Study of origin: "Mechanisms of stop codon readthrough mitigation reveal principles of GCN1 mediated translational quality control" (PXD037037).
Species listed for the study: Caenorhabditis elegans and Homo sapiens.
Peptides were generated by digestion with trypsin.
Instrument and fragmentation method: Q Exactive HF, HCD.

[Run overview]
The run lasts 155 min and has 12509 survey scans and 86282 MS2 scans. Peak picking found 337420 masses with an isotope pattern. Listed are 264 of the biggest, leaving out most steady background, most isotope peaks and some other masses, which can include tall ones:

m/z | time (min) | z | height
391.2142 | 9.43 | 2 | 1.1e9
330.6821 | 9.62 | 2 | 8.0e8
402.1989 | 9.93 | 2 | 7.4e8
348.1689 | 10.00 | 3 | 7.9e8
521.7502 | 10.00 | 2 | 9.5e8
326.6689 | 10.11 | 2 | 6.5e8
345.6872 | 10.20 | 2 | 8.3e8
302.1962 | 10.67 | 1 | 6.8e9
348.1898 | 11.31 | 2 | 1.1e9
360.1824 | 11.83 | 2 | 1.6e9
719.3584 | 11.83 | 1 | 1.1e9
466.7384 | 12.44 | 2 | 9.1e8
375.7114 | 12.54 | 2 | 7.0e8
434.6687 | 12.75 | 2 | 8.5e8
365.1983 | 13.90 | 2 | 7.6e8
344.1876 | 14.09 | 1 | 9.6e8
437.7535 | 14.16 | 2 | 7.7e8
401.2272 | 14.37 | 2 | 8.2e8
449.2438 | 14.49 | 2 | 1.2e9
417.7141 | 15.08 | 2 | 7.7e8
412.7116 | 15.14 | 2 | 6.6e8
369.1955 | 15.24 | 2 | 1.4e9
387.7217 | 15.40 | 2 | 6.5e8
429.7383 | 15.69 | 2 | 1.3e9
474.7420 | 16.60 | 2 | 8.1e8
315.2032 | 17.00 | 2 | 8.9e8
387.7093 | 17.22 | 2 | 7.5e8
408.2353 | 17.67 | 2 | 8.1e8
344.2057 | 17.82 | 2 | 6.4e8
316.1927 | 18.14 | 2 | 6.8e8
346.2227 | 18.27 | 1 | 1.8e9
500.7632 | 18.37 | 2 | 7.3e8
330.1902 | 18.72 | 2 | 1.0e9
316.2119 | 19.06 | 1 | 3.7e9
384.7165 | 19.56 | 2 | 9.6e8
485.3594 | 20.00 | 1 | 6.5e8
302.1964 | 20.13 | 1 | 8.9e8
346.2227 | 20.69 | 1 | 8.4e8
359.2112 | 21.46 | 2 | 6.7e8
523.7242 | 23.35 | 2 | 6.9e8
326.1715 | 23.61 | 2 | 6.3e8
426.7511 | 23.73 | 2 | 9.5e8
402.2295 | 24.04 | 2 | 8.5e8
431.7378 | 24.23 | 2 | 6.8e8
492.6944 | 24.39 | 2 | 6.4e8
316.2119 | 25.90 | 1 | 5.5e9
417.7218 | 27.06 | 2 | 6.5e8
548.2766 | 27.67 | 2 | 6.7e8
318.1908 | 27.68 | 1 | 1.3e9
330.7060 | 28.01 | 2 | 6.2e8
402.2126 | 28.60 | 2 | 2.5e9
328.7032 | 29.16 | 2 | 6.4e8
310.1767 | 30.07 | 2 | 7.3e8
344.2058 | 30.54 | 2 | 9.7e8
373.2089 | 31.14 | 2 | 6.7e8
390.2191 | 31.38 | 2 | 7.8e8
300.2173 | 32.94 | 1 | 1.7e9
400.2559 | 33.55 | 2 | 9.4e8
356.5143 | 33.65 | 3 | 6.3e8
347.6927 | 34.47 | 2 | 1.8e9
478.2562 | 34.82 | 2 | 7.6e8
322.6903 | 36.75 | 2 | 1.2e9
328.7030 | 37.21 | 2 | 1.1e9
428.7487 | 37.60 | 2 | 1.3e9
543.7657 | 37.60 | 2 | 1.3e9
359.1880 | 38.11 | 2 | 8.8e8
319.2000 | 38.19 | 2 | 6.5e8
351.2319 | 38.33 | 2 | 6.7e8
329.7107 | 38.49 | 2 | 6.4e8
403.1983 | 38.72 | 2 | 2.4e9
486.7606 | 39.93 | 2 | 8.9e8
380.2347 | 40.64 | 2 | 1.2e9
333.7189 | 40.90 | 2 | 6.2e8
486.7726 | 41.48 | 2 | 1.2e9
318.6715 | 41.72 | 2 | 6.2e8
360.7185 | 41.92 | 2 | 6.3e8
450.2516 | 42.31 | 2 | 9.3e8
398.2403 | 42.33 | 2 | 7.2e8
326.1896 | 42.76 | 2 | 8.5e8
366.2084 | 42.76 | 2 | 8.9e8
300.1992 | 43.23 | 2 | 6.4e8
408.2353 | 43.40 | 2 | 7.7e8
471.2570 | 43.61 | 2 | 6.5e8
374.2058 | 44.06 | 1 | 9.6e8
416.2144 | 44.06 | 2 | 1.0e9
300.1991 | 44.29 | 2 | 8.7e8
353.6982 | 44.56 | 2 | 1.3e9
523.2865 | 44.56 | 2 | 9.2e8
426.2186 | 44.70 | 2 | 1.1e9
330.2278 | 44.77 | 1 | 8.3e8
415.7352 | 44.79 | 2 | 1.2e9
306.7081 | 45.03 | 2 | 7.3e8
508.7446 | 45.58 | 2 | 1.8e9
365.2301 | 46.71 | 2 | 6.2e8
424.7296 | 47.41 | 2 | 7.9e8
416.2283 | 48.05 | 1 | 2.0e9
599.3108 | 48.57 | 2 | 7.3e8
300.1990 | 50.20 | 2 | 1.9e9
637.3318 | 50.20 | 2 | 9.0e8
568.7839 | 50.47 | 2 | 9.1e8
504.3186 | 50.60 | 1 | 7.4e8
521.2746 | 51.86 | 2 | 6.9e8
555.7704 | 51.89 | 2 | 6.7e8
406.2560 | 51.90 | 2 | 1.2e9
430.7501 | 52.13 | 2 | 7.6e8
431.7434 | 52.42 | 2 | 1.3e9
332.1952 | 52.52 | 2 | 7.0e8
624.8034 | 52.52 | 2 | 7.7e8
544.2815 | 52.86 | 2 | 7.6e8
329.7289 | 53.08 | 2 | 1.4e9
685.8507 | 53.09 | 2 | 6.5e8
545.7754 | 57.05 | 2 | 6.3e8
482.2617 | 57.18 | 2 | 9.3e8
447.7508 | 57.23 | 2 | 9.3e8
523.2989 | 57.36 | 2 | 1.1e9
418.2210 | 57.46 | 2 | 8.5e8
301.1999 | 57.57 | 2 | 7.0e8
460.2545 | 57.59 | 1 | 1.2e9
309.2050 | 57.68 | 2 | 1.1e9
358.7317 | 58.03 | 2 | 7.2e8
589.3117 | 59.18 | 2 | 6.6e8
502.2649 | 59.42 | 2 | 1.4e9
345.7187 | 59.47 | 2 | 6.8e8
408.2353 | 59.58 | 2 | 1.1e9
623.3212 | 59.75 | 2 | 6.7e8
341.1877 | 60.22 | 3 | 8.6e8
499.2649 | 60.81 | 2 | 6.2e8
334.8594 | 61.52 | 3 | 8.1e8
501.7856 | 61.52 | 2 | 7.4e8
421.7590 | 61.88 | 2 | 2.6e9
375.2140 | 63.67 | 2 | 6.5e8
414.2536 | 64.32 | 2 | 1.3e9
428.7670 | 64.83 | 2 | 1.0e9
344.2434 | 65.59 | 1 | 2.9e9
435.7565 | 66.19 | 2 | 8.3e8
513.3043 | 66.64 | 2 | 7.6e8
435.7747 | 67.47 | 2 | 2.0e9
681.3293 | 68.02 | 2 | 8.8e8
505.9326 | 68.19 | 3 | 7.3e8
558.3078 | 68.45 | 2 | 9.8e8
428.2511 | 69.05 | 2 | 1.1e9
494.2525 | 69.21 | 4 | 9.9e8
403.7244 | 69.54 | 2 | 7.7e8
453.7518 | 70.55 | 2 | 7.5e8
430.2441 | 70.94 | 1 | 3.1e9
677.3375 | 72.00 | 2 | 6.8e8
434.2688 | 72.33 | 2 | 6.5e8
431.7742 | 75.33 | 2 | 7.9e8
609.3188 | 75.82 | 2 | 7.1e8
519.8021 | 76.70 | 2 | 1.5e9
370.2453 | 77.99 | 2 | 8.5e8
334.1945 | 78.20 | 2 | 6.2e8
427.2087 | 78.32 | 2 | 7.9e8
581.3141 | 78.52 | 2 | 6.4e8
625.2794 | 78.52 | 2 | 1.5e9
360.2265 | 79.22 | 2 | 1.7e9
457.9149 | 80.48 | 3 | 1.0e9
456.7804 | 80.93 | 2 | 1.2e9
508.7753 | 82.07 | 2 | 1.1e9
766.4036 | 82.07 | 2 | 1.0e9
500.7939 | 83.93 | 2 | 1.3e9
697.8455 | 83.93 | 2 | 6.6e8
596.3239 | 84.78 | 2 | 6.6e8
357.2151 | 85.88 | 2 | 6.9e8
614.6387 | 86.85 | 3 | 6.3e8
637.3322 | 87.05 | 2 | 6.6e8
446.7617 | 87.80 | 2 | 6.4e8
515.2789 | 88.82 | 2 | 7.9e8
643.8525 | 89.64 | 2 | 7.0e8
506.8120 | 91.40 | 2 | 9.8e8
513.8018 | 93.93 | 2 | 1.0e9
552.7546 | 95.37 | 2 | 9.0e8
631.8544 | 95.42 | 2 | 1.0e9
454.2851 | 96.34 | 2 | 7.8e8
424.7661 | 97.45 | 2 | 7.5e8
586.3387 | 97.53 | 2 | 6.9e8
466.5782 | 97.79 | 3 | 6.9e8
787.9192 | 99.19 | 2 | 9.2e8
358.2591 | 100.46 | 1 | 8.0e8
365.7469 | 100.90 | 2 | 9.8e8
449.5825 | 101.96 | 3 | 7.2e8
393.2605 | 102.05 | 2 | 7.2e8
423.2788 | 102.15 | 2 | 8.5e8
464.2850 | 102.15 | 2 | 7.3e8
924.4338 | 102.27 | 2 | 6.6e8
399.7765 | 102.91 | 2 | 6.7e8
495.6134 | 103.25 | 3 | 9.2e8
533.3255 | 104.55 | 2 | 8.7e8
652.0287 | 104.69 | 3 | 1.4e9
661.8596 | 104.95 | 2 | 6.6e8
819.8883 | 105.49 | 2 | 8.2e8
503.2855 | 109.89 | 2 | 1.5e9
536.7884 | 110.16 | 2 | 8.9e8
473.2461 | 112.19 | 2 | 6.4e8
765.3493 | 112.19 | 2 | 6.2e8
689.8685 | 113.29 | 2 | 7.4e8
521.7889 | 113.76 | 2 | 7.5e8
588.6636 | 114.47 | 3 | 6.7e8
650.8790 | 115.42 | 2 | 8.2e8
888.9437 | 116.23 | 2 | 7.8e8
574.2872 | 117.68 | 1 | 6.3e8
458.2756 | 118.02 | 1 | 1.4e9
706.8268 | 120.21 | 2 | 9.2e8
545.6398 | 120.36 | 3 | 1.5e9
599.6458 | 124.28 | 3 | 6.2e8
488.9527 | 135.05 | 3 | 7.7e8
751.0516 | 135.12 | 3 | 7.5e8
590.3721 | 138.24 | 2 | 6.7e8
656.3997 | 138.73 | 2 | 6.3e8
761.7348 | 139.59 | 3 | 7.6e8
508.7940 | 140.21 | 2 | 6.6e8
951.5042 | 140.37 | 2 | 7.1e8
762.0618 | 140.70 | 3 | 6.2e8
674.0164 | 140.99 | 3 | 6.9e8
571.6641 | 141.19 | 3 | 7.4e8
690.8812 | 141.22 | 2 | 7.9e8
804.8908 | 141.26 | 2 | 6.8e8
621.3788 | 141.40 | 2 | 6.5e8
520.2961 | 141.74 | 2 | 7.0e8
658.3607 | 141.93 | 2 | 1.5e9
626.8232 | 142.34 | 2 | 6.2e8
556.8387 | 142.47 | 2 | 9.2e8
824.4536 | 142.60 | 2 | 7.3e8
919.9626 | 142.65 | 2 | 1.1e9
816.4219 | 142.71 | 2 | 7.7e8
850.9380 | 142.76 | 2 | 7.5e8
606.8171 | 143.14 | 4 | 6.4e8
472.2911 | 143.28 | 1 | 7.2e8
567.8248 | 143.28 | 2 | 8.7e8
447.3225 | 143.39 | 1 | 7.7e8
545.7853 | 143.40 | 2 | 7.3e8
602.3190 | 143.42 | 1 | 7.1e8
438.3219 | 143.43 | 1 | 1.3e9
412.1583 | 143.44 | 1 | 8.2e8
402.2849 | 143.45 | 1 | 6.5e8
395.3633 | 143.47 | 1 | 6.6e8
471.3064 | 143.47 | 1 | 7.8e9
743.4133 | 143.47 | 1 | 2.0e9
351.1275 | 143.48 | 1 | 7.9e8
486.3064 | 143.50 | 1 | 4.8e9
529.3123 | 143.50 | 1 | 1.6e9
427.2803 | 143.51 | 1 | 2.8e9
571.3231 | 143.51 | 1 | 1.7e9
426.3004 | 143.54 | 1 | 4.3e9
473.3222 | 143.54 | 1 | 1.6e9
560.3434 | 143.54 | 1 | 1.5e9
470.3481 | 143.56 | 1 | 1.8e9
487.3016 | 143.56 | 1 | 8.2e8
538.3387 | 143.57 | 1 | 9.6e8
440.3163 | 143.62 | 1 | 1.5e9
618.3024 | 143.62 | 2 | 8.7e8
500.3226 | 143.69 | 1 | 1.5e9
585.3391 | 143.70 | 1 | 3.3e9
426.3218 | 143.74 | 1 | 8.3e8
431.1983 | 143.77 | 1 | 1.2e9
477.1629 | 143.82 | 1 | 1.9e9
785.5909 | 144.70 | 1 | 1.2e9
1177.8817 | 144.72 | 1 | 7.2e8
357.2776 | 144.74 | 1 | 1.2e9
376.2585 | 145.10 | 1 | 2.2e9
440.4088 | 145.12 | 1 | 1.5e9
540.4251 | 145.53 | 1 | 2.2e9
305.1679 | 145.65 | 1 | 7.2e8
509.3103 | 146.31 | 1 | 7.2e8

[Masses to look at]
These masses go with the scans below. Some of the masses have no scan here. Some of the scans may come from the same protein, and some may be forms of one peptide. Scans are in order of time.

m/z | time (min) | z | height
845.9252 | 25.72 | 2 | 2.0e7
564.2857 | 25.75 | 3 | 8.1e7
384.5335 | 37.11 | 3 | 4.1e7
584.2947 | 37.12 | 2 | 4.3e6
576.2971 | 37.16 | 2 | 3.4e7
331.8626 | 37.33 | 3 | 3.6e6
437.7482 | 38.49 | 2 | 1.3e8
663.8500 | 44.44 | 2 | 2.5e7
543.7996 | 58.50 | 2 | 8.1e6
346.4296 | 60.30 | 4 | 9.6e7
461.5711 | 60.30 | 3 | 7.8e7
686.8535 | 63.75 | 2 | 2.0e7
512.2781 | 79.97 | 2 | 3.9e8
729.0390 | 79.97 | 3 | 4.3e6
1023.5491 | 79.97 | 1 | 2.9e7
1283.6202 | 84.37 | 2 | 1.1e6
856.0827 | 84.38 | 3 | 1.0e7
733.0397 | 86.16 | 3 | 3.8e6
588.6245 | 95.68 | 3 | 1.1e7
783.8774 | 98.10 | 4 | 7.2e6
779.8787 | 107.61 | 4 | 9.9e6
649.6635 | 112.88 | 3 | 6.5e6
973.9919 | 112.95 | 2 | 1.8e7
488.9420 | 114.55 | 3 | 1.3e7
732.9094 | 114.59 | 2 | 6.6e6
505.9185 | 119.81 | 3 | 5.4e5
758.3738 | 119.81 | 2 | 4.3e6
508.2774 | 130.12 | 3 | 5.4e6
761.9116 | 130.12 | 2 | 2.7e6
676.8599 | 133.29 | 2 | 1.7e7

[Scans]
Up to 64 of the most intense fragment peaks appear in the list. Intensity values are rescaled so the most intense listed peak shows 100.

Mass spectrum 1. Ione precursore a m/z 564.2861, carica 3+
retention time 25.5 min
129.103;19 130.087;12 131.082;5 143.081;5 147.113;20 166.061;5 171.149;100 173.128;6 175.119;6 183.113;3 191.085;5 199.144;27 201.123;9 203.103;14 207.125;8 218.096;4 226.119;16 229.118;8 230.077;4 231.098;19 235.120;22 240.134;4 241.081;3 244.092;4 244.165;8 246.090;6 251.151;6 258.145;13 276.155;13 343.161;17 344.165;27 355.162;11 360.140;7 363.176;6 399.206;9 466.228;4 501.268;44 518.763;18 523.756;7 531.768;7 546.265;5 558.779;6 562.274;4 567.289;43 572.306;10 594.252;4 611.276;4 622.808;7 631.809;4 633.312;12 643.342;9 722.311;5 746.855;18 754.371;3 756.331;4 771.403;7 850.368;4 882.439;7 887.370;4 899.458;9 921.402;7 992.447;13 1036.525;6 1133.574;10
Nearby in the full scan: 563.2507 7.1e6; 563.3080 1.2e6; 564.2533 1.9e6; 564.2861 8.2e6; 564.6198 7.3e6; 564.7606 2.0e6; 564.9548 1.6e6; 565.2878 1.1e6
Peptide call: VVTEEPHQQAAPQEK, probability 99%
Source protein: Nucleolar protein 16 (CELE_F49E2.5, A0A4V0IJD5)
Ions assigned: 129.103 (y1-H2O), 130.087 (y1-NH3), 143.081 (internal AA), 147.113 (y1), 171.149 (a2), 173.128 (internal VT-CO), 183.113 (internal VT-H2O), 199.144 (b2), 201.123 (internal VT), 203.103 (internal TE-CO), 207.125 (internal PH-CO), 226.119 (internal PQ), 231.098 (internal TE), 235.120 (internal PH), 240.134 (internal AAP), 258.145 (y2-H2O), 276.155 (y2), 355.162 (internal PQE), 360.140 (internal TEE), 363.176 (internal PHQ), 501.268 (y4), 518.763 (y9(2+)), 558.779 (y10-NH3(2+)), 562.274 (internal PHQQA), 567.289 (y10(2+)), 572.306 (y5), 622.808 (y11-H2O(2+)), 631.809 (y11(2+)), 633.312 (internal PHQQAA), 643.342 (y6), 746.855 (y13(2+)), 754.371 (y7-NH3), 771.403 (y7), 882.439 (y8-NH3), 899.458 (y8), 1036.525 (y9), 1133.574 (y10)

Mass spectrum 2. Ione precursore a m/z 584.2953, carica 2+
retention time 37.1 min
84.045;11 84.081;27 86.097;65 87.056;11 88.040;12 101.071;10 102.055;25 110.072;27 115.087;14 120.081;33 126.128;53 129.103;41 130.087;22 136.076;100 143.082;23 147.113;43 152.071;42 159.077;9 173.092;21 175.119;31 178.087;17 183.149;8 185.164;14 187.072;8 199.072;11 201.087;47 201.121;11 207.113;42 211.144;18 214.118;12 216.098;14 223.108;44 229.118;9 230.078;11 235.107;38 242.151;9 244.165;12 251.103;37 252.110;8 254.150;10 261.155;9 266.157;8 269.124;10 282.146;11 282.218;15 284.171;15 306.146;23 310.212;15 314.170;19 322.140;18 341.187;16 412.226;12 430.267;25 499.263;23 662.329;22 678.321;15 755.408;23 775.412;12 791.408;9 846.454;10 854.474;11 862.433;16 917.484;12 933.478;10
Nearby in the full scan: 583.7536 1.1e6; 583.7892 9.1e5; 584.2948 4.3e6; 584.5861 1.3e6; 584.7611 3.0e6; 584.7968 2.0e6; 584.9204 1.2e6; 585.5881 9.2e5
Peptide call: no reliable match

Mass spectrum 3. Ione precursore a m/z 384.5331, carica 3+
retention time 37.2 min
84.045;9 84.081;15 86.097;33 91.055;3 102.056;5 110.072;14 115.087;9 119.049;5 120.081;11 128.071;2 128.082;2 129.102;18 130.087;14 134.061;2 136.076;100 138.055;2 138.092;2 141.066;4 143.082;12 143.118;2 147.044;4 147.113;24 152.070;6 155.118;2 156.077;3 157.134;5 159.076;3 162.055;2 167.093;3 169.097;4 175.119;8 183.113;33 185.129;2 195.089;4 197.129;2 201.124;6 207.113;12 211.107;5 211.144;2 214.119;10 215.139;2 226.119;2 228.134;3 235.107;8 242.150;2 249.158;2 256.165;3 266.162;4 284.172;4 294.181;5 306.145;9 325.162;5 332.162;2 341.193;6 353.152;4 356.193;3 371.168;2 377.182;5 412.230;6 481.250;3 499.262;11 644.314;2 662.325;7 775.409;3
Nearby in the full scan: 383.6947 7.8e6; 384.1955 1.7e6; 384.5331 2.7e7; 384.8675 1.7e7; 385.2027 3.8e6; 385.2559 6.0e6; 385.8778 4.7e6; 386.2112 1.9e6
Peptide call: YAAALYSAGHK, probability 99%
Source protein: Oligomycin sensitivity conferral protein (atp-3, Q7JNG1)
Ions assigned: 84.081 (K-NH3 immonium), 86.097 (L/I immonium), 110.072 (H immonium), 115.087 (internal AA-CO), 129.102 (y1-H2O), 130.087 (y1-NH3), 136.076 (Y immonium), 141.066 (internal SA-H2O), 143.082 (internal AA), 147.113 (y1), 157.134 (internal AL-CO), 159.076 (internal SA), 167.093 (internal GH-CO), 185.129 (internal AL), 195.089 (internal GH), 207.113 (a2), 214.119 (internal AAA), 235.107 (b2), 256.165 (internal AAL), 266.162 (y2-H2O), 284.172 (y2), 306.145 (b3), 341.193 (y3), 377.182 (b4), 412.230 (y4), 481.250 (y5-H2O), 499.262 (y5), 644.314 (y6-H2O), 662.325 (y6), 775.409 (y7)

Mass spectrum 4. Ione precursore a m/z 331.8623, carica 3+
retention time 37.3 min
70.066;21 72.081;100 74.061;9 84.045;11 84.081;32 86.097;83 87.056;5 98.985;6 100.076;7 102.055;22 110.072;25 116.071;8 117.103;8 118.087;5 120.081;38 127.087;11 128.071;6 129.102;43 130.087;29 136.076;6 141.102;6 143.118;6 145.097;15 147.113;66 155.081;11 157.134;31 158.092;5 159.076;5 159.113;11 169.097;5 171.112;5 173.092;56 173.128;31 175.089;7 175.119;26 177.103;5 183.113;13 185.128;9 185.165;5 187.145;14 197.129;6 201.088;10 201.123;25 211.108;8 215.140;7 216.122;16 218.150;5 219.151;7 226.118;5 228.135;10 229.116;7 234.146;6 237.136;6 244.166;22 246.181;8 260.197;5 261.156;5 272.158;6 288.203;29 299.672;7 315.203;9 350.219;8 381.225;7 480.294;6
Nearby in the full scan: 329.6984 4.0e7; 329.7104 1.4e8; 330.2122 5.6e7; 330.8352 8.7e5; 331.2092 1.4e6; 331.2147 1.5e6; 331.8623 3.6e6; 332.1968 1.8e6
Peptide call: AEVTLVHPK, probability 90%
Source protein: Transthyretin-like family protein (ttr-54, Q22499)
Ions assigned: 70.066 (P immonium), 72.081 (V immonium), 74.061 (y1(2+)), 84.045 (E-H2O immonium), 84.081 (K-NH3 immonium), 86.097 (L/I immonium), 102.055 (E immonium), 110.072 (H immonium), 129.102 (y1-H2O), 130.087 (y1-NH3), 147.113 (y1), 173.092 (a2), 173.128 (internal VT-CO), 183.113 (internal VT-H2O), 187.145 (internal TL-CO), 197.129 (internal TL-H2O), 201.088 (b2), 201.123 (internal VT), 215.140 (internal TL), 237.136 (internal VH), 244.166 (y2), 272.158 (a3), 350.219 (internal LVH), 381.225 (y3), 480.294 (y4)

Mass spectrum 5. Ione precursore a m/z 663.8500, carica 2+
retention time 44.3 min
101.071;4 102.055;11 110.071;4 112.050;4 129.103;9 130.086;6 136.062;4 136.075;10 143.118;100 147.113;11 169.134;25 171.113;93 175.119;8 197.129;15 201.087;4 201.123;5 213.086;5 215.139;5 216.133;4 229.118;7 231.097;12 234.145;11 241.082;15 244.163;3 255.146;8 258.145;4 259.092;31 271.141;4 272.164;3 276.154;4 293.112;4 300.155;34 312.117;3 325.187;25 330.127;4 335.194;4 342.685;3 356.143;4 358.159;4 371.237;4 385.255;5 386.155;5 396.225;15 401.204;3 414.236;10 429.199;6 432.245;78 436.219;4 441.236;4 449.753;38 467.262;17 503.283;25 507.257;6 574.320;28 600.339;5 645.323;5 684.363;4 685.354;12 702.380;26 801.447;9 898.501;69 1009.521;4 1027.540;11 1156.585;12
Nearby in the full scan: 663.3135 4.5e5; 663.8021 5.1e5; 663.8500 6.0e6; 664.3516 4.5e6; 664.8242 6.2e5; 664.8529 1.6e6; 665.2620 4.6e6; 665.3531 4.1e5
Peptide call: AVEEPVQAAPTSK, probability 99%
Source protein: Nucleolar protein 16 (CELE_F49E2.5, A0A4V0IJD5)
Ions assigned: 101.071 (Q immonium), 102.055 (E immonium), 129.103 (y1-H2O), 130.086 (y1-NH3), 143.118 (a2), 147.113 (y1), 169.134 (internal PV-CO), 171.113 (b2), 197.129 (internal PV), 201.123 (internal VE-CO), 216.133 (y2-H2O), 229.118 (internal VE), 231.097 (internal EE-CO), 234.145 (y2), 241.082 (internal EE-H2O), 259.092 (internal EE), 271.141 (internal QAA), 272.164 (a3), 300.155 (b3), 325.187 (internal PVQ), 335.194 (y3), 342.685 (y7-H2O(2+)), 356.143 (internal EEP), 358.159 (internal VEE), 396.225 (internal PVQA), 401.204 (a4), 414.236 (y4-H2O), 429.199 (b4), 432.245 (y4), 441.236 (y9-NH3(2+)), 449.753 (y9(2+)), 467.262 (internal PVQAA), 503.283 (y5), 574.320 (y6), 684.363 (y7-H2O), 685.354 (y7-NH3), 702.380 (y7), 801.447 (y8), 898.501 (y9), 1027.540 (y10), 1156.585 (y11)

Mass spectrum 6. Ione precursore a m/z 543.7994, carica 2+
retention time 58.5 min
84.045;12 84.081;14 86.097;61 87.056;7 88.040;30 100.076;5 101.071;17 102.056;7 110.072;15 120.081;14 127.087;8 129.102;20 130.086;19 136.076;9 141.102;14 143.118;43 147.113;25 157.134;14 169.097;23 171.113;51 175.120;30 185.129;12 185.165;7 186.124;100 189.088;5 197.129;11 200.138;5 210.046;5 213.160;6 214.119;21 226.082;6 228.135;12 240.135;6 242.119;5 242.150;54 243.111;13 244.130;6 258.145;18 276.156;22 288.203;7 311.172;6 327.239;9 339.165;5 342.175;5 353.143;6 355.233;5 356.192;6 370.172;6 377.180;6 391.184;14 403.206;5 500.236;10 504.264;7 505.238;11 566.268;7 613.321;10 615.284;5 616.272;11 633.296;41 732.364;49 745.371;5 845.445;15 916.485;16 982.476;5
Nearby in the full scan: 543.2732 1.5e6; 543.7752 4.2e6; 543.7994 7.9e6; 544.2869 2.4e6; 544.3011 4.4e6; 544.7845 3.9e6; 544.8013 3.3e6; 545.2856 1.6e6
Peptide call: GLALVQQSDR, probability 99%
Source protein: Gamma-soluble NSF attachment protein (CELE_Y59A8B.8, Q9NEQ8)
Ions assigned: 84.045 (Q-NH3 immonium), 86.097 (L/I immonium), 88.040 (D immonium), 101.071 (Q immonium), 143.118 (a2), 171.113 (b2), 175.120 (y1), 242.150 (b3), 327.239 (a4), 355.233 (b4), 356.192 (internal VQQ), 377.180 (y3), 505.238 (y4), 615.284 (y5-H2O), 616.272 (y5-NH3), 633.296 (y5), 732.364 (y6), 845.445 (y7), 916.485 (y8)

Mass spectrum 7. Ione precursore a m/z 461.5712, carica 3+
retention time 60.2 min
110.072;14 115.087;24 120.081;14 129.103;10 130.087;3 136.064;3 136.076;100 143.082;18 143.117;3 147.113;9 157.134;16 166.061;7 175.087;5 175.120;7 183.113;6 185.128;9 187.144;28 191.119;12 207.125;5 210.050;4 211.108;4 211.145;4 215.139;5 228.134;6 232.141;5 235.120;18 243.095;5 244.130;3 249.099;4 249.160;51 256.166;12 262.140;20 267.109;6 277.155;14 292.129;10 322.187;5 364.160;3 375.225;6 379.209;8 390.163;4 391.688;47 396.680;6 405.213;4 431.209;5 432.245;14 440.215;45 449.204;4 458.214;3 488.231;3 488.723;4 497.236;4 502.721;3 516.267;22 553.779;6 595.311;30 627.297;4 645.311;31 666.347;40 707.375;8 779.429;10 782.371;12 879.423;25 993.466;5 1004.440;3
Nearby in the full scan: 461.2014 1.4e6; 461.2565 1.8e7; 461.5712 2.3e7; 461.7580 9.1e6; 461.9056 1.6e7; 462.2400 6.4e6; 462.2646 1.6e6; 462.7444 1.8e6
Peptide call: LYLNPHEHFGR, probability 99%
Source protein: ATP synthase subunit e, mitochondrial (CELE_F44E5.1, Q9XU97)
Ions assigned: 110.072 (H immonium), 120.081 (F immonium), 136.076 (Y immonium), 175.120 (y1), 207.125 (internal PH-CO), 228.134 (internal LN), 232.141 (y2), 235.120 (internal PH), 249.099 (internal HE-H2O), 249.160 (a2), 267.109 (internal HE), 277.155 (b2), 364.160 (internal PHE), 379.209 (y3), 391.688 (y6(2+)), 431.209 (y7-H2O(2+)), 440.215 (y7(2+)), 488.231 (y8-H2O(2+)), 488.723 (y8-NH3(2+)), 497.236 (y8(2+)), 516.267 (y4), 553.779 (y9(2+)), 627.297 (y5-H2O), 645.311 (y5), 782.371 (y6), 879.423 (y7), 993.466 (y8)

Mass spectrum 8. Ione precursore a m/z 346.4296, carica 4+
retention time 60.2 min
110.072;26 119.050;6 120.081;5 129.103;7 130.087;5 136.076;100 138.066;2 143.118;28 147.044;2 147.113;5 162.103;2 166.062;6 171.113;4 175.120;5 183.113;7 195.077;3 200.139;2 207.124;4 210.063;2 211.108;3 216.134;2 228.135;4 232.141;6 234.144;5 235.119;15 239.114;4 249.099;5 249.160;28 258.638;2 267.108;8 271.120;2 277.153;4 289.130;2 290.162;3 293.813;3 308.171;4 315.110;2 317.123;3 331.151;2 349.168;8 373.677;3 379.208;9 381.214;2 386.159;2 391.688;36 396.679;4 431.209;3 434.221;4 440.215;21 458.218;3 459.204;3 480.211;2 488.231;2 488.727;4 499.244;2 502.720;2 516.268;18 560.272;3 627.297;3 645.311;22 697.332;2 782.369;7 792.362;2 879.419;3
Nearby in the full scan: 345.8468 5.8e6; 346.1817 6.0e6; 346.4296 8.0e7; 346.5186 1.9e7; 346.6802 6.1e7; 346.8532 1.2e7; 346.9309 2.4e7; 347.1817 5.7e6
The same neutral mass as scan 7, at another charge and at about the same time. The peaks in common include scan 7's y2, y3, y4, y5, y6, y6(2+), y7 and y7(2+).
Peptide call: LYLNPHEHFGR, probability 99%
Source protein: ATP synthase subunit e, mitochondrial (CELE_F44E5.1, Q9XU97)
Ions assigned: 110.072 (H immonium), 120.081 (F immonium), 136.076 (Y immonium), 175.120 (y1), 200.139 (internal LN-CO), 207.124 (internal PH-CO), 228.135 (internal LN), 232.141 (y2), 235.119 (internal PH), 239.114 (internal HE-CO), 249.099 (internal HE-H2O), 249.160 (a2), 258.638 (y4(2+)), 267.108 (internal HE), 277.153 (b2), 293.813 (y7(3+)), 379.208 (y3), 391.688 (y6(2+)), 431.209 (y7-H2O(2+)), 434.221 (b7(2+)), 440.215 (y7(2+)), 488.231 (y8-H2O(2+)), 488.727 (y8-NH3(2+)), 499.244 (y4-NH3), 516.268 (y4), 627.297 (y5-H2O), 645.311 (y5), 782.369 (y6), 879.419 (y7)

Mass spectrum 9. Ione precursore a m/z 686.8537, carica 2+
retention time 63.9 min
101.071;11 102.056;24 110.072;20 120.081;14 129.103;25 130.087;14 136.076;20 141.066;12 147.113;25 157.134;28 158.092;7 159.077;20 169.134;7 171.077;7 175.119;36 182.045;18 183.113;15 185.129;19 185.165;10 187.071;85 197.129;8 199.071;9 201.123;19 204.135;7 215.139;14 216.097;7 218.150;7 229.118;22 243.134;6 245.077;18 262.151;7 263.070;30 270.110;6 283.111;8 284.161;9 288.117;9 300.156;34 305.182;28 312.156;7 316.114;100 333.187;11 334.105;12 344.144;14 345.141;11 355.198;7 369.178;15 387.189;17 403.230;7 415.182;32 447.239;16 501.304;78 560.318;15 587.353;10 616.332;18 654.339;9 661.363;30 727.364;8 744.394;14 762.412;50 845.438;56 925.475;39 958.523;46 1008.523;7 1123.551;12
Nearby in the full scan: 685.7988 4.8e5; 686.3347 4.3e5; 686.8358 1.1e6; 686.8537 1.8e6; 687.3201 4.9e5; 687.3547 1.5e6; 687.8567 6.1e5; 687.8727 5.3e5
Peptide call: ADEVITQDPVSAK, probability 99%
Source protein: Nucleolar protein 16 (CELE_F49E2.5, A0A4V0IJD5)
Ions assigned: 101.071 (Q immonium), 102.056 (E immonium), 129.103 (y1-H2O), 130.087 (y1-NH3), 147.113 (y1), 159.077 (a2), 169.134 (internal PV-CO), 187.071 (b2), 197.129 (internal PV), 201.123 (y2-NH3), 215.139 (internal IT), 218.150 (y2), 229.118 (internal EV), 245.077 (internal DE), 284.161 (internal PVS), 288.117 (a3), 300.156 (y6-NH3(2+)), 305.182 (y3), 312.156 (internal DPV), 316.114 (b3), 344.144 (internal DEV), 345.141 (internal TQD), 355.198 (internal PVSA), 387.189 (a4), 415.182 (b4), 501.304 (y5), 616.332 (y6), 727.364 (y7-NH3), 744.394 (y7), 845.438 (y8), 958.523 (y9)
Probably co-isolated: LADM[+15.9949]YTTLNASR, charge 2, m/z 686.34; its peaks: 175.119 (y1), 185.129 (b2), 262.151 (y2), 333.187 (y3), 560.318 (y5), 661.363 (y6), 762.412 (y7), 925.475 (y8)

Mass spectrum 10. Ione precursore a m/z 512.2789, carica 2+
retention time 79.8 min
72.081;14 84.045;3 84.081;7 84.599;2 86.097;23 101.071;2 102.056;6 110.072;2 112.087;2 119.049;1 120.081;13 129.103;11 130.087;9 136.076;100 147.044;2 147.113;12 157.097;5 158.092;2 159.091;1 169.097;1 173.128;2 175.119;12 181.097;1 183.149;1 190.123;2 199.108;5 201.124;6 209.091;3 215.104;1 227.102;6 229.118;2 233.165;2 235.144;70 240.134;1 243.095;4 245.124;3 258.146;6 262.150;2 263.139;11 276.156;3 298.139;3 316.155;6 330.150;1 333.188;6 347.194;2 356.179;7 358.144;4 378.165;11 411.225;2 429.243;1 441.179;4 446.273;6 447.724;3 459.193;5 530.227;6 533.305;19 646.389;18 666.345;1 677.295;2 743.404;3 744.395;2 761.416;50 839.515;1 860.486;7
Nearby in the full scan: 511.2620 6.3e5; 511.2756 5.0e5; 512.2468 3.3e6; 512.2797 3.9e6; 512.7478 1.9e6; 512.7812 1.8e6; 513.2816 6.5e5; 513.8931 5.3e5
Peptide call: YVDLSIASR, probability 99%
Source protein: Oligomycin sensitivity conferral protein (atp-3, Q7JNG1)
Ions assigned: 72.081 (V immonium), 86.097 (L/I immonium), 112.087 (R-NH3 immonium), 136.076 (Y immonium), 158.092 (y1-NH3), 173.128 (internal LS-CO), 175.119 (y1), 201.124 (internal LS), 215.104 (internal VD), 229.118 (internal DL), 235.144 (a2), 262.150 (y2), 263.139 (b2), 333.188 (y3), 378.165 (b3), 429.243 (y4-NH3), 446.273 (y4), 533.305 (y5), 646.389 (y6), 743.404 (y7-H2O), 744.395 (b7-H2O), 761.416 (y7), 860.486 (y8)

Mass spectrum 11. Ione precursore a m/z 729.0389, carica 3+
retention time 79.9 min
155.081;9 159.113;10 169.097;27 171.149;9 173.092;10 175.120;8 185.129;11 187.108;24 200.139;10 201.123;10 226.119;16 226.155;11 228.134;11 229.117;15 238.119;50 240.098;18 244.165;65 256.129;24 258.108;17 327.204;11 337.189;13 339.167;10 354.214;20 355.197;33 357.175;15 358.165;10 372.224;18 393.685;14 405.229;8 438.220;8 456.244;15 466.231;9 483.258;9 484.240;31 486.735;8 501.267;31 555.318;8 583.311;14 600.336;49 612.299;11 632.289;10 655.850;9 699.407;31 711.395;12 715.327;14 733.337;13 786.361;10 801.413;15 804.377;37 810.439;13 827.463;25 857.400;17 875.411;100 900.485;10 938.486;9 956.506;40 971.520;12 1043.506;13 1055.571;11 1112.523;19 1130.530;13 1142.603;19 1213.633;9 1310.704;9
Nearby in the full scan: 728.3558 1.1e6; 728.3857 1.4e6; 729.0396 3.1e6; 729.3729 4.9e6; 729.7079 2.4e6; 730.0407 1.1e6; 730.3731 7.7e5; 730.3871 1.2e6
Peptide call: KSESEATAAPASVEQVVEQPK, probability 99%
Source protein: Nucleolar protein 16 (CELE_F49E2.5, A0A4V0IJD5)
Ions assigned: 159.113 (internal SV-CO), 169.097 (internal AP), 173.092 (b3(2+)), 187.108 (internal SV), 200.139 (internal QV-CO), 201.123 (internal VE-CO), 226.119 (internal QP), 226.155 (y2-H2O), 228.134 (internal QV), 229.117 (internal VE), 238.119 (internal PAS-H2O), 240.098 (internal EQ-H2O), 244.165 (y2), 256.129 (internal PAS), 258.108 (internal EQ), 327.204 (internal QVV), 339.167 (internal VEQ-H2O), 354.214 (y3-H2O), 355.197 (y3-NH3), 357.175 (internal VEQ), 358.165 (b7-H2O(2+)), 372.224 (y3), 393.685 (b8-H2O(2+)), 405.229 (y7-H2O(2+)), 456.244 (internal VEQV), 483.258 (y4-H2O), 484.240 (y4-NH3), 486.735 (b10(2+)), 501.267 (y4), 583.311 (y5-NH3), 600.336 (y5), 612.299 (internal PASVEQ), 632.289 (b6), 655.850 (y12(2+)), 699.407 (y6), 715.327 (b7-H2O), 733.337 (b7), 786.361 (b8-H2O), 804.377 (b8), 810.439 (y7-NH3), 827.463 (y7), 857.400 (b9-H2O), 875.411 (b9), 938.486 (y8-H2O), 956.506 (y8), 1043.506 (b11), 1055.571 (y9), 1112.523 (b12-H2O), 1130.530 (b12), 1142.603 (y10), 1213.633 (y11), 1310.704 (y12)

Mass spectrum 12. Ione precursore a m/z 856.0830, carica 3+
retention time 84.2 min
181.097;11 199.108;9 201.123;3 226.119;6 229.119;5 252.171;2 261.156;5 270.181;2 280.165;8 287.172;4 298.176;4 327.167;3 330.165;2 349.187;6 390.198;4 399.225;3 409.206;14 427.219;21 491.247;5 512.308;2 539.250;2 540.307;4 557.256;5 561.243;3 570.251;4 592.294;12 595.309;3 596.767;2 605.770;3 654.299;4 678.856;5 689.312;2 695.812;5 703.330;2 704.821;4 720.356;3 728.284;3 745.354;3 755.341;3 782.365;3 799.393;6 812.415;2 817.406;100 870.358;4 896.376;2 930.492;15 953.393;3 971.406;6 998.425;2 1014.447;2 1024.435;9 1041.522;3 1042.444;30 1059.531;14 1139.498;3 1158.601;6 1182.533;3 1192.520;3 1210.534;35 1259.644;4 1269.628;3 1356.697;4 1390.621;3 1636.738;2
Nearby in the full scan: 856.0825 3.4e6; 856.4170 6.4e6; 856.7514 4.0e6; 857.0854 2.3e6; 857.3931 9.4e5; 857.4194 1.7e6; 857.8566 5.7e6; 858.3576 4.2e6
Peptide call: GSGISESHDTAPAPTVEIPQTTEGGK, probability 99%
Source protein: Nucleolar protein 16 (CELE_F49E2.5, A0A4V0IJD5)
Ions assigned: 181.097 (internal PT-H2O), 199.108 (internal PT), 201.123 (internal IS), 226.119 (internal PQ), 229.119 (internal VE), 261.156 (y3), 280.165 (internal PTV-H2O), 298.176 (internal PTV), 327.167 (internal PQT), 330.165 (internal ISE), 390.198 (y4), 409.206 (y8(2+)), 427.219 (internal PTVE), 491.247 (y5), 540.307 (internal PTVEI), 557.256 (internal PQTTE), 561.243 (b12-H2O(2+)), 570.251 (b12(2+)), 592.294 (y6), 595.309 (internal PAPTVE), 596.767 (b13-H2O(2+)), 605.770 (b13(2+)), 654.299 (b14(2+)), 678.856 (y13(2+)), 695.812 (b15-H2O(2+)), 703.330 (y7-NH3), 704.821 (b15(2+)), 720.356 (y7), 745.354 (b16-H2O(2+)), 799.393 (y8-H2O), 817.406 (y8), 870.358 (b9), 930.492 (y9), 953.393 (b10-H2O), 971.406 (b10), 1014.447 (a11), 1024.435 (b11-H2O), 1041.522 (y10-H2O), 1042.444 (b11), 1059.531 (y10), 1139.498 (b12), 1158.601 (y11), 1182.533 (a13), 1192.520 (b13-H2O), 1210.534 (b13), 1259.644 (y12), 1356.697 (y13), 1390.621 (b15-H2O), 1636.738 (b17)

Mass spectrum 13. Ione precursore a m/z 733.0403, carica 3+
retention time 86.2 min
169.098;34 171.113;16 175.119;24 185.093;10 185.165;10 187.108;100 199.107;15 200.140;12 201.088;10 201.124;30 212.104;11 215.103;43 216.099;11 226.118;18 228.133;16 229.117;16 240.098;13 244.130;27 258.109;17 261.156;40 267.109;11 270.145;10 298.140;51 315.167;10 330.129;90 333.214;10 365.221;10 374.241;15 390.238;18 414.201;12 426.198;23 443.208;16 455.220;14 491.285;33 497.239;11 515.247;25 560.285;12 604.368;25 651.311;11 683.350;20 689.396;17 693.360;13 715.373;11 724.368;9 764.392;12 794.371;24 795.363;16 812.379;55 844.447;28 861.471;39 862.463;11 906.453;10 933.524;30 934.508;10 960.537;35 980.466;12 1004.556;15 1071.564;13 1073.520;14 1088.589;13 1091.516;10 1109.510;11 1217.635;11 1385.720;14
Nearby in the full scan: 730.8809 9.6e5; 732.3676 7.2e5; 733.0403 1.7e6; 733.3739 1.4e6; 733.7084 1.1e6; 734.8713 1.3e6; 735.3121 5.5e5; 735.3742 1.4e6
Peptide call: TPTNTPAEPAEQVQEITGK[+58.0055]K, probability 55% / TPTNTPAEPAEQVQEITGKK[+58.0055], probability 20% / something else, probability 25%
The doubt is over which residue is modified.
Source protein: Nucleolar protein 16 (CELE_F49E2.5, A0A4V0IJD5), if the peptide is right
Ions assigned under the best match: 169.098 (internal PA), 171.113 (a2), 187.108 (y3-NH3(2+)), 199.107 (b2), 200.140 (internal QV-CO), 201.088 (internal AE), 216.099 (internal TN), 228.133 (internal QV), 240.098 (internal EQ-H2O), 244.130 (internal GK[+58.0055]), 258.109 (internal EQ), 270.145 (internal TPA), 298.140 (internal PAE), 333.214 (y2), 390.238 (y3), 414.201 (b4), 426.198 (internal PAEQ), 491.285 (y4), 497.239 (b5-H2O), 515.247 (b5), 604.368 (y5), 693.360 (y12(2+)), 794.371 (b8-H2O), 795.363 (b8-NH3), 812.379 (b8), 844.447 (y7-NH3), 861.471 (y7), 960.537 (y8), 980.466 (b10), 1071.564 (y9-NH3), 1088.589 (y9), 1091.516 (b11-H2O), 1109.510 (b11), 1217.635 (y10), 1385.720 (y12)

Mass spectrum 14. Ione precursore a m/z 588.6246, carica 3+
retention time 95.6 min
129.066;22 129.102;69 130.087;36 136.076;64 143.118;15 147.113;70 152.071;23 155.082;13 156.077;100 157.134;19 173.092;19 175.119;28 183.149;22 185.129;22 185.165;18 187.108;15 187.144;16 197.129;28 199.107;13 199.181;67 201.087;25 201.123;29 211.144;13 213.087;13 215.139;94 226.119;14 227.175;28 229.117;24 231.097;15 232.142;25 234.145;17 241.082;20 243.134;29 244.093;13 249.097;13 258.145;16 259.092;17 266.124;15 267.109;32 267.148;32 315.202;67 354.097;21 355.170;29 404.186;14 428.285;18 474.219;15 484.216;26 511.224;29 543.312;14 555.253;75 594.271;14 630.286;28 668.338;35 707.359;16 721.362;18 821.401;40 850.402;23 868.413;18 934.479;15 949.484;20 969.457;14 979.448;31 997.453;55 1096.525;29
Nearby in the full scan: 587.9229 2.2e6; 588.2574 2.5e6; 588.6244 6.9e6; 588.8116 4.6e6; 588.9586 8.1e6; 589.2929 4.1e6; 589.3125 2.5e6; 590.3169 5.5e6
Peptide call: EENRPIEEVIAEAQH, probability 99%
Source protein: Nucleolar protein 16 (CELE_F49E2.5, A0A4V0IJD5)
Ions assigned: 156.077 (y1), 231.097 (a2), 241.082 (b2-H2O), 259.092 (b2), 266.124 (y2-H2O), 267.109 (y2-NH3), 355.170 (y3), 484.216 (y4), 511.224 (b4-H2O), 555.253 (y5), 668.338 (y6), 721.362 (b6-H2O), 850.402 (b7-H2O), 868.413 (b7), 969.457 (a8), 979.448 (b8-H2O), 997.453 (b8), 1096.525 (b9)

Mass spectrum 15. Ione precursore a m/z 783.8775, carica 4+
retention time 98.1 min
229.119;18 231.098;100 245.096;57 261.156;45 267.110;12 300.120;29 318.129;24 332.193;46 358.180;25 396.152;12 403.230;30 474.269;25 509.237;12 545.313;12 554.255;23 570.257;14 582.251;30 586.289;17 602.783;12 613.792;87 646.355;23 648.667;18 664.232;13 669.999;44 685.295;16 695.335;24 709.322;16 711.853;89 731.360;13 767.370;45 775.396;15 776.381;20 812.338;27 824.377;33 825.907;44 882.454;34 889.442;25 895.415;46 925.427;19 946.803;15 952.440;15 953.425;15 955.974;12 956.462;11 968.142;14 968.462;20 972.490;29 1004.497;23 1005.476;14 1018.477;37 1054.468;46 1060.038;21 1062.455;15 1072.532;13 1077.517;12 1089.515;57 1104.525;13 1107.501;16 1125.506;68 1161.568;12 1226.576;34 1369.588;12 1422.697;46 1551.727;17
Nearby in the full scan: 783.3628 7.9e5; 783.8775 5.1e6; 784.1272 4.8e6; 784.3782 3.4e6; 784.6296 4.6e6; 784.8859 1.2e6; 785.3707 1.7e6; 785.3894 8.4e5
Peptide call: TESVEEHIEAPM[+15.9949]IVEPVHAENETAAAAGGK, probability 99%
Source protein: Nucleolar protein 16 (CELE_F49E2.5, A0A4V0IJD5)
Ions assigned: 229.119 (internal VE), 231.098 (b2), 245.096 (internal PM[+15.9949]), 261.156 (y3), 267.110 (internal EH), 300.120 (b3-H2O), 318.129 (b3), 332.193 (y4), 358.180 (internal PM[+15.9949]I), 396.152 (internal EEH), 403.230 (y5), 474.269 (y6), 509.237 (internal EEHI), 545.313 (y7), 554.255 (b10-H2O(2+)), 586.289 (internal PM[+15.9949]IVE), 602.783 (b11-H2O(2+)), 613.792 (y13(2+)), 646.355 (y8), 669.999 (y20(3+)), 685.295 (b12(2+)), 711.853 (y15(2+)), 767.370 (y16-H2O(2+)), 775.396 (y9), 776.381 (y16(2+)), 812.338 (b7), 825.907 (y17(2+)), 882.454 (y18(2+)), 889.442 (y10), 895.415 (b16-H2O(2+)), 925.427 (b8), 955.974 (y19(2+)), 968.142 (y28(3+)), 972.490 (y20-CH4SO(2+)), 1004.497 (y20(2+)), 1018.477 (y11), 1054.468 (b9), 1072.532 (y22-CH4SO(2+)), 1089.515 (y12), 1104.525 (y22(2+)), 1107.501 (b10-H2O), 1125.506 (b10), 1226.576 (y13), 1369.588 (b12), 1422.697 (y15), 1551.727 (y16)

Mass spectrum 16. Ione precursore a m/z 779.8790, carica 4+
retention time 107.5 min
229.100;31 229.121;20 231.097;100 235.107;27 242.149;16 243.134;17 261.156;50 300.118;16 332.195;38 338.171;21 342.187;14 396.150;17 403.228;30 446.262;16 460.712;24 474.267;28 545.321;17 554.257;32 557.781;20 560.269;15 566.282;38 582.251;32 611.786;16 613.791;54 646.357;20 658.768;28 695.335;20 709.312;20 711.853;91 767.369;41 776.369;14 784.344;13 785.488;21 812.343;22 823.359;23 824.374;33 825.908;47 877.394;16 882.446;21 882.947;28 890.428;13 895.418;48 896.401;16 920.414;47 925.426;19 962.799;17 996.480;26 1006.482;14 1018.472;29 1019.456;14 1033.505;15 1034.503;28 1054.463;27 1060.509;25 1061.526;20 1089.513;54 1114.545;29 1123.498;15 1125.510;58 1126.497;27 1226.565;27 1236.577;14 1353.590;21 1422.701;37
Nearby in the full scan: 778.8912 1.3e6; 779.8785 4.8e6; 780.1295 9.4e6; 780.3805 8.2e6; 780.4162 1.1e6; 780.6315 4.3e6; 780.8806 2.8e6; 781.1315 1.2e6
Compared with scan 15, this peptide measures about 15.99 Da lighter. Recurring here: scan 15's y12, y13, y13(2+), y15, y15(2+), y16(2+), y17(2+) and y18(2+). Moved by the same mass, divided by the ion's charge: scan 15's b12 to 1353.590, y20(2+) to 996.480, y28(3+) to 962.799.
Peptide call: TESVEEHIEAPMIVEPVHAENETAAAAGGK, probability 99%
Source protein: Nucleolar protein 16 (CELE_F49E2.5, A0A4V0IJD5)
Ions assigned: 229.100 (internal PM), 229.121 (y6-NH3(2+)), 231.097 (b2), 243.134 (internal IE), 261.156 (y3), 300.118 (b3-H2O), 332.195 (y4), 342.187 (internal PMI), 396.150 (internal EEH), 403.228 (y5), 474.267 (y6), 554.257 (b10-H2O(2+)), 611.786 (b11(2+)), 613.791 (y13(2+)), 646.357 (y8), 711.853 (y15(2+)), 767.369 (y16-H2O(2+)), 776.369 (y16(2+)), 784.344 (a7), 812.343 (b7), 824.374 (b22(3+)), 825.908 (y17(2+)), 882.446 (y18(2+)), 882.947 (y18(2+) iso1), 925.426 (b8), 962.799 (y28(3+)), 996.480 (y20(2+)), 1018.472 (y11), 1054.463 (b9), 1089.513 (y12), 1114.545 (b20(2+)), 1125.510 (b10), 1226.565 (y13), 1353.590 (b12), 1422.701 (y15)

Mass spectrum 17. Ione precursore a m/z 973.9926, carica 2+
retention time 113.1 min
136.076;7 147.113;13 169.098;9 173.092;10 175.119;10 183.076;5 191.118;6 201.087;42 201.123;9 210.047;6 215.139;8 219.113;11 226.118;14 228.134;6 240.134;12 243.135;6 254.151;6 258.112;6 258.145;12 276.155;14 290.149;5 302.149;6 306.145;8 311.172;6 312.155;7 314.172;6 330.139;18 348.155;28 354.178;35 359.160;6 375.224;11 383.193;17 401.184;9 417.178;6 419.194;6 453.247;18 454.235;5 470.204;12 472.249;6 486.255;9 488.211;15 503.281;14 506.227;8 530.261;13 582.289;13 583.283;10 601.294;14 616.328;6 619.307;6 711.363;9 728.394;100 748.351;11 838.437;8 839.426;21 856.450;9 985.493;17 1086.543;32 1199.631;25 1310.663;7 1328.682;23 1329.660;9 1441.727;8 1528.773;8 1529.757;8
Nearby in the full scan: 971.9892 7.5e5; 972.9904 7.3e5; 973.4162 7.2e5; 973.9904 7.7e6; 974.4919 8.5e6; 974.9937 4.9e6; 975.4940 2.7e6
Peptide call: EAFASLELTEQPQQVEK, probability 99%
Source protein: Nucleolar protein 16 (CELE_F49E2.5, A0A4V0IJD5)
Ions assigned: 147.113 (y1), 173.092 (a2), 183.076 (b2-H2O), 191.118 (internal AF-CO), 201.087 (b2), 201.123 (internal SL), 215.139 (internal LT), 219.113 (internal AF), 226.118 (internal QP), 228.134 (internal QV), 243.135 (internal LE), 258.145 (y2-H2O), 276.155 (y2), 290.149 (internal AFA), 306.145 (internal FAS), 330.139 (b3-H2O), 348.155 (b3), 354.178 (internal QPQ), 375.224 (y3), 401.184 (b4-H2O), 419.194 (b4), 453.247 (internal PQQV), 486.255 (y4-NH3), 488.211 (b5-H2O), 503.281 (y4), 506.227 (b5), 582.289 (internal PQQVE), 601.294 (b6-H2O), 619.307 (b6), 711.363 (y6-NH3), 728.394 (y6), 748.351 (b7), 838.437 (y7-H2O), 839.426 (y7-NH3), 856.450 (y7), 985.493 (y8), 1086.543 (y9), 1199.631 (y10), 1310.663 (y11-H2O), 1328.682 (y11), 1528.773 (y13)

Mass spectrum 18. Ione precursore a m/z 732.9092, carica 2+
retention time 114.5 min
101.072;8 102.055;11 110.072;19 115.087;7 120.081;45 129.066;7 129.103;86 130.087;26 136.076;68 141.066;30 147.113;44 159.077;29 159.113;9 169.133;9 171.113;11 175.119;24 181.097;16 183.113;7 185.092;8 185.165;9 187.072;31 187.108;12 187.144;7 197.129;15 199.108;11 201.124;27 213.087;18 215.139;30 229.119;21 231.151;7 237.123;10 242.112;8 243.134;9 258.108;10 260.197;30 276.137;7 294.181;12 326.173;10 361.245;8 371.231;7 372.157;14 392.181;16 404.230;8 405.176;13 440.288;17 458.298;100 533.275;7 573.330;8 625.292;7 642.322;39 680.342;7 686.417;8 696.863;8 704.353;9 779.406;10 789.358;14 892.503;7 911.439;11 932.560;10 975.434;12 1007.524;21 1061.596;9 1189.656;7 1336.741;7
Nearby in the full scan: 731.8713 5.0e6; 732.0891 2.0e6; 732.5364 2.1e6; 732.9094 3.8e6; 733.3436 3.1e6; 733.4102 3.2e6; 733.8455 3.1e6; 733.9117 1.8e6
Peptide call: KFQEFVLDPTLK, probability 99%
Source protein: Oligomycin sensitivity conferral protein (atp-3, Q7JNG1)
Ions assigned: 101.072 (Q immonium), 102.055 (E immonium), 120.081 (F immonium), 129.103 (y1-H2O), 130.087 (y1-NH3), 147.113 (y1), 260.197 (y2), 326.173 (internal LDP), 361.245 (y3), 404.230 (b3), 405.176 (internal FQE), 440.288 (y4-H2O), 458.298 (y4), 533.275 (b4), 573.330 (y5), 680.342 (b5), 686.417 (y6), 779.406 (b6), 892.503 (b7), 932.560 (y8), 1007.524 (b8), 1061.596 (y9), 1189.656 (y10), 1336.741 (y11)
Probably co-isolated: DLYVWM[+15.9949]PPESGR, charge 2, m/z 733.34; its peaks: 175.119 (y1), 229.119 (b2), 392.181 (b3), 642.322 (y6), 789.358 (y7), 975.434 (y8)

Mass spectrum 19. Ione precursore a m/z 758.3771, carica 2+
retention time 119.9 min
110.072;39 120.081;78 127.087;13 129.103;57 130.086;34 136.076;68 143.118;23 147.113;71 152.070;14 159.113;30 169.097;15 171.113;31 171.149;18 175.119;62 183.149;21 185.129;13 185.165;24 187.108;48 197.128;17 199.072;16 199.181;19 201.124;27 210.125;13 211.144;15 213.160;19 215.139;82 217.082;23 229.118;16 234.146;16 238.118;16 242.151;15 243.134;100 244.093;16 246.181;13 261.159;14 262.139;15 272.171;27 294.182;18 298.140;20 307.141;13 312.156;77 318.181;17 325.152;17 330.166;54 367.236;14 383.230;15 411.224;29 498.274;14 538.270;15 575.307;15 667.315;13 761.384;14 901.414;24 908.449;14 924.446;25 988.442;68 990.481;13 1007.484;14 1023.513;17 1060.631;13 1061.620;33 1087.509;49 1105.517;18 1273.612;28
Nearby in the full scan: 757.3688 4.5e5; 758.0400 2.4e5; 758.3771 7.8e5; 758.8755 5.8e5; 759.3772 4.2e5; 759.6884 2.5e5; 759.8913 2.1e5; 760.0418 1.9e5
Peptide call: LESVVSSFESIM[+31.9898]R, probability 85% / something else, probability 15%
Source protein: Oligomycin sensitivity conferral protein (atp-3, Q7JNG1)
Ions assigned: 120.081 (F immonium), 175.119 (y1), 215.139 (a2), 243.134 (b2), 312.156 (b3-H2O), 330.166 (b3), 411.224 (b4-H2O), 538.270 (y4), 667.315 (y5), 901.414 (y7), 988.442 (y8), 1087.509 (y9), 1273.612 (y11)

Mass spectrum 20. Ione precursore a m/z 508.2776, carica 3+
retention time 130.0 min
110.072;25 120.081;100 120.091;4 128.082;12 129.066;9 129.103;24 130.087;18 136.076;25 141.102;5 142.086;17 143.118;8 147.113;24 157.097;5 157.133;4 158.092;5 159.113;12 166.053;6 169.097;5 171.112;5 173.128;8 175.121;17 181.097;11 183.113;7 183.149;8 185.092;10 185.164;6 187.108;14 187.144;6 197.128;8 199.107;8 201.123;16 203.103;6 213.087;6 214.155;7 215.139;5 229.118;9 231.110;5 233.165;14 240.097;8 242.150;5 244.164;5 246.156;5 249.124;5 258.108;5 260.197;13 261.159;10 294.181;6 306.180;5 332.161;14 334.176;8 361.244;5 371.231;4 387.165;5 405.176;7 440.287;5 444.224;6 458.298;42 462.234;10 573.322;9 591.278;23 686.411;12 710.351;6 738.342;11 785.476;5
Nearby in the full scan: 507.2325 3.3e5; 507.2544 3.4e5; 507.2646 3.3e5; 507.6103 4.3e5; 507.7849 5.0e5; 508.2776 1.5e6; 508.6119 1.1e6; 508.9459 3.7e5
Relative to scan 18, this peptide measures about 58.01 Da heavier. The peaks in common include that scan's y1, y2, y3, y4, y5 and y6. Shifted by that mass: scan 18's b3 to 462.234, b4 to 591.278, b5 to 738.342.
Peptide call: K[+58.0055]FQEFVLDPTLK, probability 75% / something else, probability 25%
Source protein: Oligomycin sensitivity conferral protein (atp-3, Q7JNG1), if the peptide is right
Ions assigned: 120.081 (F immonium), 129.103 (y1-H2O), 130.087 (y1-NH3), 147.113 (y1), 159.113 (a1), 171.112 (internal PT-CO), 181.097 (internal PT-H2O), 185.092 (internal DP-CO), 187.144 (internal TL-CO), 197.128 (internal TL-H2O), 199.107 (internal PT), 201.123 (internal LD-CO), 213.087 (internal DP), 215.139 (internal TL), 229.118 (internal LD), 240.097 (internal QE-H2O), 258.108 (internal QE), 260.197 (y2), 306.180 (a2), 334.176 (b2), 361.244 (y3), 387.165 (internal FQE-H2O), 405.176 (internal FQE), 440.287 (y4-H2O), 444.224 (b3-H2O), 458.298 (y4), 462.234 (b3), 573.322 (y5), 591.278 (b4), 686.411 (y6), 710.351 (a5), 738.342 (b5), 785.476 (y7)

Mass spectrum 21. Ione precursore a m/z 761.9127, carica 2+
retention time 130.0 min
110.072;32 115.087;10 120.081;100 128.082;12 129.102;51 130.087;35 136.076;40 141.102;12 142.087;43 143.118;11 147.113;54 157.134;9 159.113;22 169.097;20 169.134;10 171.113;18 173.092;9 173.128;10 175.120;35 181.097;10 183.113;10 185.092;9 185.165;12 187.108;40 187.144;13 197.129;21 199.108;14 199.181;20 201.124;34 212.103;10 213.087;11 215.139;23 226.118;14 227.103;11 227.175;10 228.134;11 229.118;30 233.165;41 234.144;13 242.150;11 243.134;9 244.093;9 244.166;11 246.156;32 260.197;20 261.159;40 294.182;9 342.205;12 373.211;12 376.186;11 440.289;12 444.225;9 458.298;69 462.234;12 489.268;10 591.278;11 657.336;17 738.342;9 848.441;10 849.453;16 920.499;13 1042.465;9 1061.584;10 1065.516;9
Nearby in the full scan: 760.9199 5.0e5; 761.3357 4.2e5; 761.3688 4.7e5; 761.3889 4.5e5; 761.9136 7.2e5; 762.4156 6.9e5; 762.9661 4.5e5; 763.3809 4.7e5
Against scan 18, this peptide measures about 58.01 Da heavier. The peaks in common include scan 18's y1, y2, y4 and y9. Moved by the same mass: that scan's b3 to 462.234, b4 to 591.278, b5 to 738.342, b8 to 1065.516.
Peptide call: K[+58.0055]FQEFVLDPTLK, probability 75% / something else, probability 25%
Source protein: Oligomycin sensitivity conferral protein (atp-3, Q7JNG1), if the peptide is right
Ions assigned: 120.081 (F immonium), 129.102 (y1-H2O), 130.087 (y1-NH3), 147.113 (y1), 159.113 (a1), 260.197 (y2), 376.186 (internal EFV), 440.289 (y4-H2O), 444.225 (b3-H2O), 458.298 (y4), 462.234 (b3), 489.268 (internal EFVL), 591.278 (b4), 738.342 (b5), 1061.584 (y9), 1065.516 (b8)

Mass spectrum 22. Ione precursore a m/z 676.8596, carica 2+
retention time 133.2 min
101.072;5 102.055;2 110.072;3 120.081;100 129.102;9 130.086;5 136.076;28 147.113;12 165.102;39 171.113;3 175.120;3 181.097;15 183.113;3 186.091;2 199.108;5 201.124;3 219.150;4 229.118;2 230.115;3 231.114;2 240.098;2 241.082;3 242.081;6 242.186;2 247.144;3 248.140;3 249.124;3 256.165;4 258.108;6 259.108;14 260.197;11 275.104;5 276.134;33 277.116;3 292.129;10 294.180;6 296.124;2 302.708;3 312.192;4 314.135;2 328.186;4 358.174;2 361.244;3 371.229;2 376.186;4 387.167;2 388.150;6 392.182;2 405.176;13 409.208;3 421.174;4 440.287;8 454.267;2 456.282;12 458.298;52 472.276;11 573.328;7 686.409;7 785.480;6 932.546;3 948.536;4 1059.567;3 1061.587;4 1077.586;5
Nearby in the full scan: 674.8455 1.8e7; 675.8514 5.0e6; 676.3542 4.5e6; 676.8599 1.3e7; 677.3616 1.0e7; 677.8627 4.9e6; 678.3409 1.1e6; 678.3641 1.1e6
Peptide call: unknown

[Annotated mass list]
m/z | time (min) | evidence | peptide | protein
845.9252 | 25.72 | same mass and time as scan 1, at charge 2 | VVTEEPHQQAAPQEK | Nucleolar protein 16 (A0A4V0IJD5)
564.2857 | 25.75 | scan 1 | VVTEEPHQQAAPQEK | Nucleolar protein 16 (A0A4V0IJD5)
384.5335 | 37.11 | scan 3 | YAAALYSAGHK | atp-3
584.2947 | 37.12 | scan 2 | no label | -
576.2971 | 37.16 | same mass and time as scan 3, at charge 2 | YAAALYSAGHK | atp-3
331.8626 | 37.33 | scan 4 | AEVTLVHPK | ttr-54
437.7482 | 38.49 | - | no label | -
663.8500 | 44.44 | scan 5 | AVEEPVQAAPTSK | Nucleolar protein 16 (A0A4V0IJD5)
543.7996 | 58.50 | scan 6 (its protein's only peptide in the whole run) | GLALVQQSDR | Gamma-soluble NSF attachment protein (Q9NEQ8) (rests on one peptide)
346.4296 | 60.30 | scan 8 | LYLNPHEHFGR | ATP synthase subunit e, mitochondrial (Q9XU97)
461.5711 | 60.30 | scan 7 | LYLNPHEHFGR | ATP synthase subunit e, mitochondrial (Q9XU97)
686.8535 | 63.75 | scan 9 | ADEVITQDPVSAK | Nucleolar protein 16 (A0A4V0IJD5)
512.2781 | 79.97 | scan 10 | YVDLSIASR | atp-3
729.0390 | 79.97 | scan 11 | KSESEATAAPASVEQVVEQPK | Nucleolar protein 16 (A0A4V0IJD5)
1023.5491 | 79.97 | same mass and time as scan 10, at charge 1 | YVDLSIASR | atp-3
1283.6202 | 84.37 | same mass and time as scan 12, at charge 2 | GSGISESHDTAPAPTVEIPQTTEGGK | Nucleolar protein 16 (A0A4V0IJD5)
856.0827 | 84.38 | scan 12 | GSGISESHDTAPAPTVEIPQTTEGGK | Nucleolar protein 16 (A0A4V0IJD5)
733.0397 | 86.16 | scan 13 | TPTNTPAEPAEQVQEITGK[+58.0055]K (uncertain) | Nucleolar protein 16 (A0A4V0IJD5), if the peptide is right
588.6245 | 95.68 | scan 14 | EENRPIEEVIAEAQH | Nucleolar protein 16 (A0A4V0IJD5)
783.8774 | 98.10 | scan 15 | TESVEEHIEAPM[+15.9949]IVEPVHAENETAAAAGGK | Nucleolar protein 16 (A0A4V0IJD5)
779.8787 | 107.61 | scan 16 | TESVEEHIEAPMIVEPVHAENETAAAAGGK | Nucleolar protein 16 (A0A4V0IJD5)
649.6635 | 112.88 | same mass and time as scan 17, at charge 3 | EAFASLELTEQPQQVEK | Nucleolar protein 16 (A0A4V0IJD5)
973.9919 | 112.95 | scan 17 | EAFASLELTEQPQQVEK | Nucleolar protein 16 (A0A4V0IJD5)
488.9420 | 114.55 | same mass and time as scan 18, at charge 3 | KFQEFVLDPTLK | atp-3
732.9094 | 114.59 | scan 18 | KFQEFVLDPTLK | atp-3
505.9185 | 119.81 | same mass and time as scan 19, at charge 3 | LESVVSSFESIM[+31.9898]R | atp-3
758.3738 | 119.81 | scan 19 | LESVVSSFESIM[+31.9898]R | atp-3
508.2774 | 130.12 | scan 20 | K[+58.0055]FQEFVLDPTLK (uncertain) | atp-3, if the peptide is right
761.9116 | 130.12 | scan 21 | K[+58.0055]FQEFVLDPTLK (uncertain) | atp-3, if the peptide is right
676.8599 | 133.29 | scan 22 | no label | -

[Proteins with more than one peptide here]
- Scans 1, 5, 9, 11, 12, 14, 15, 16 and 17: 8 peptides of Nucleolar protein 16 (CELE_F49E2.5, A0A4V0IJD5). These scans cover residues 53-69, 222-257, 505-517, 658-670, 839-868, 983-1008 and 1271-1285 of its 1285 residues. Scan 13 may belong here too.
- Scans 3, 10, 18 and 19: 4 peptides of Oligomycin sensitivity conferral protein (atp-3, Q7JNG1). These scans cover residues 55-65, 88-99, 136-148 and 208-216 of its 228 residues. Scans 20 and 21 may belong here too.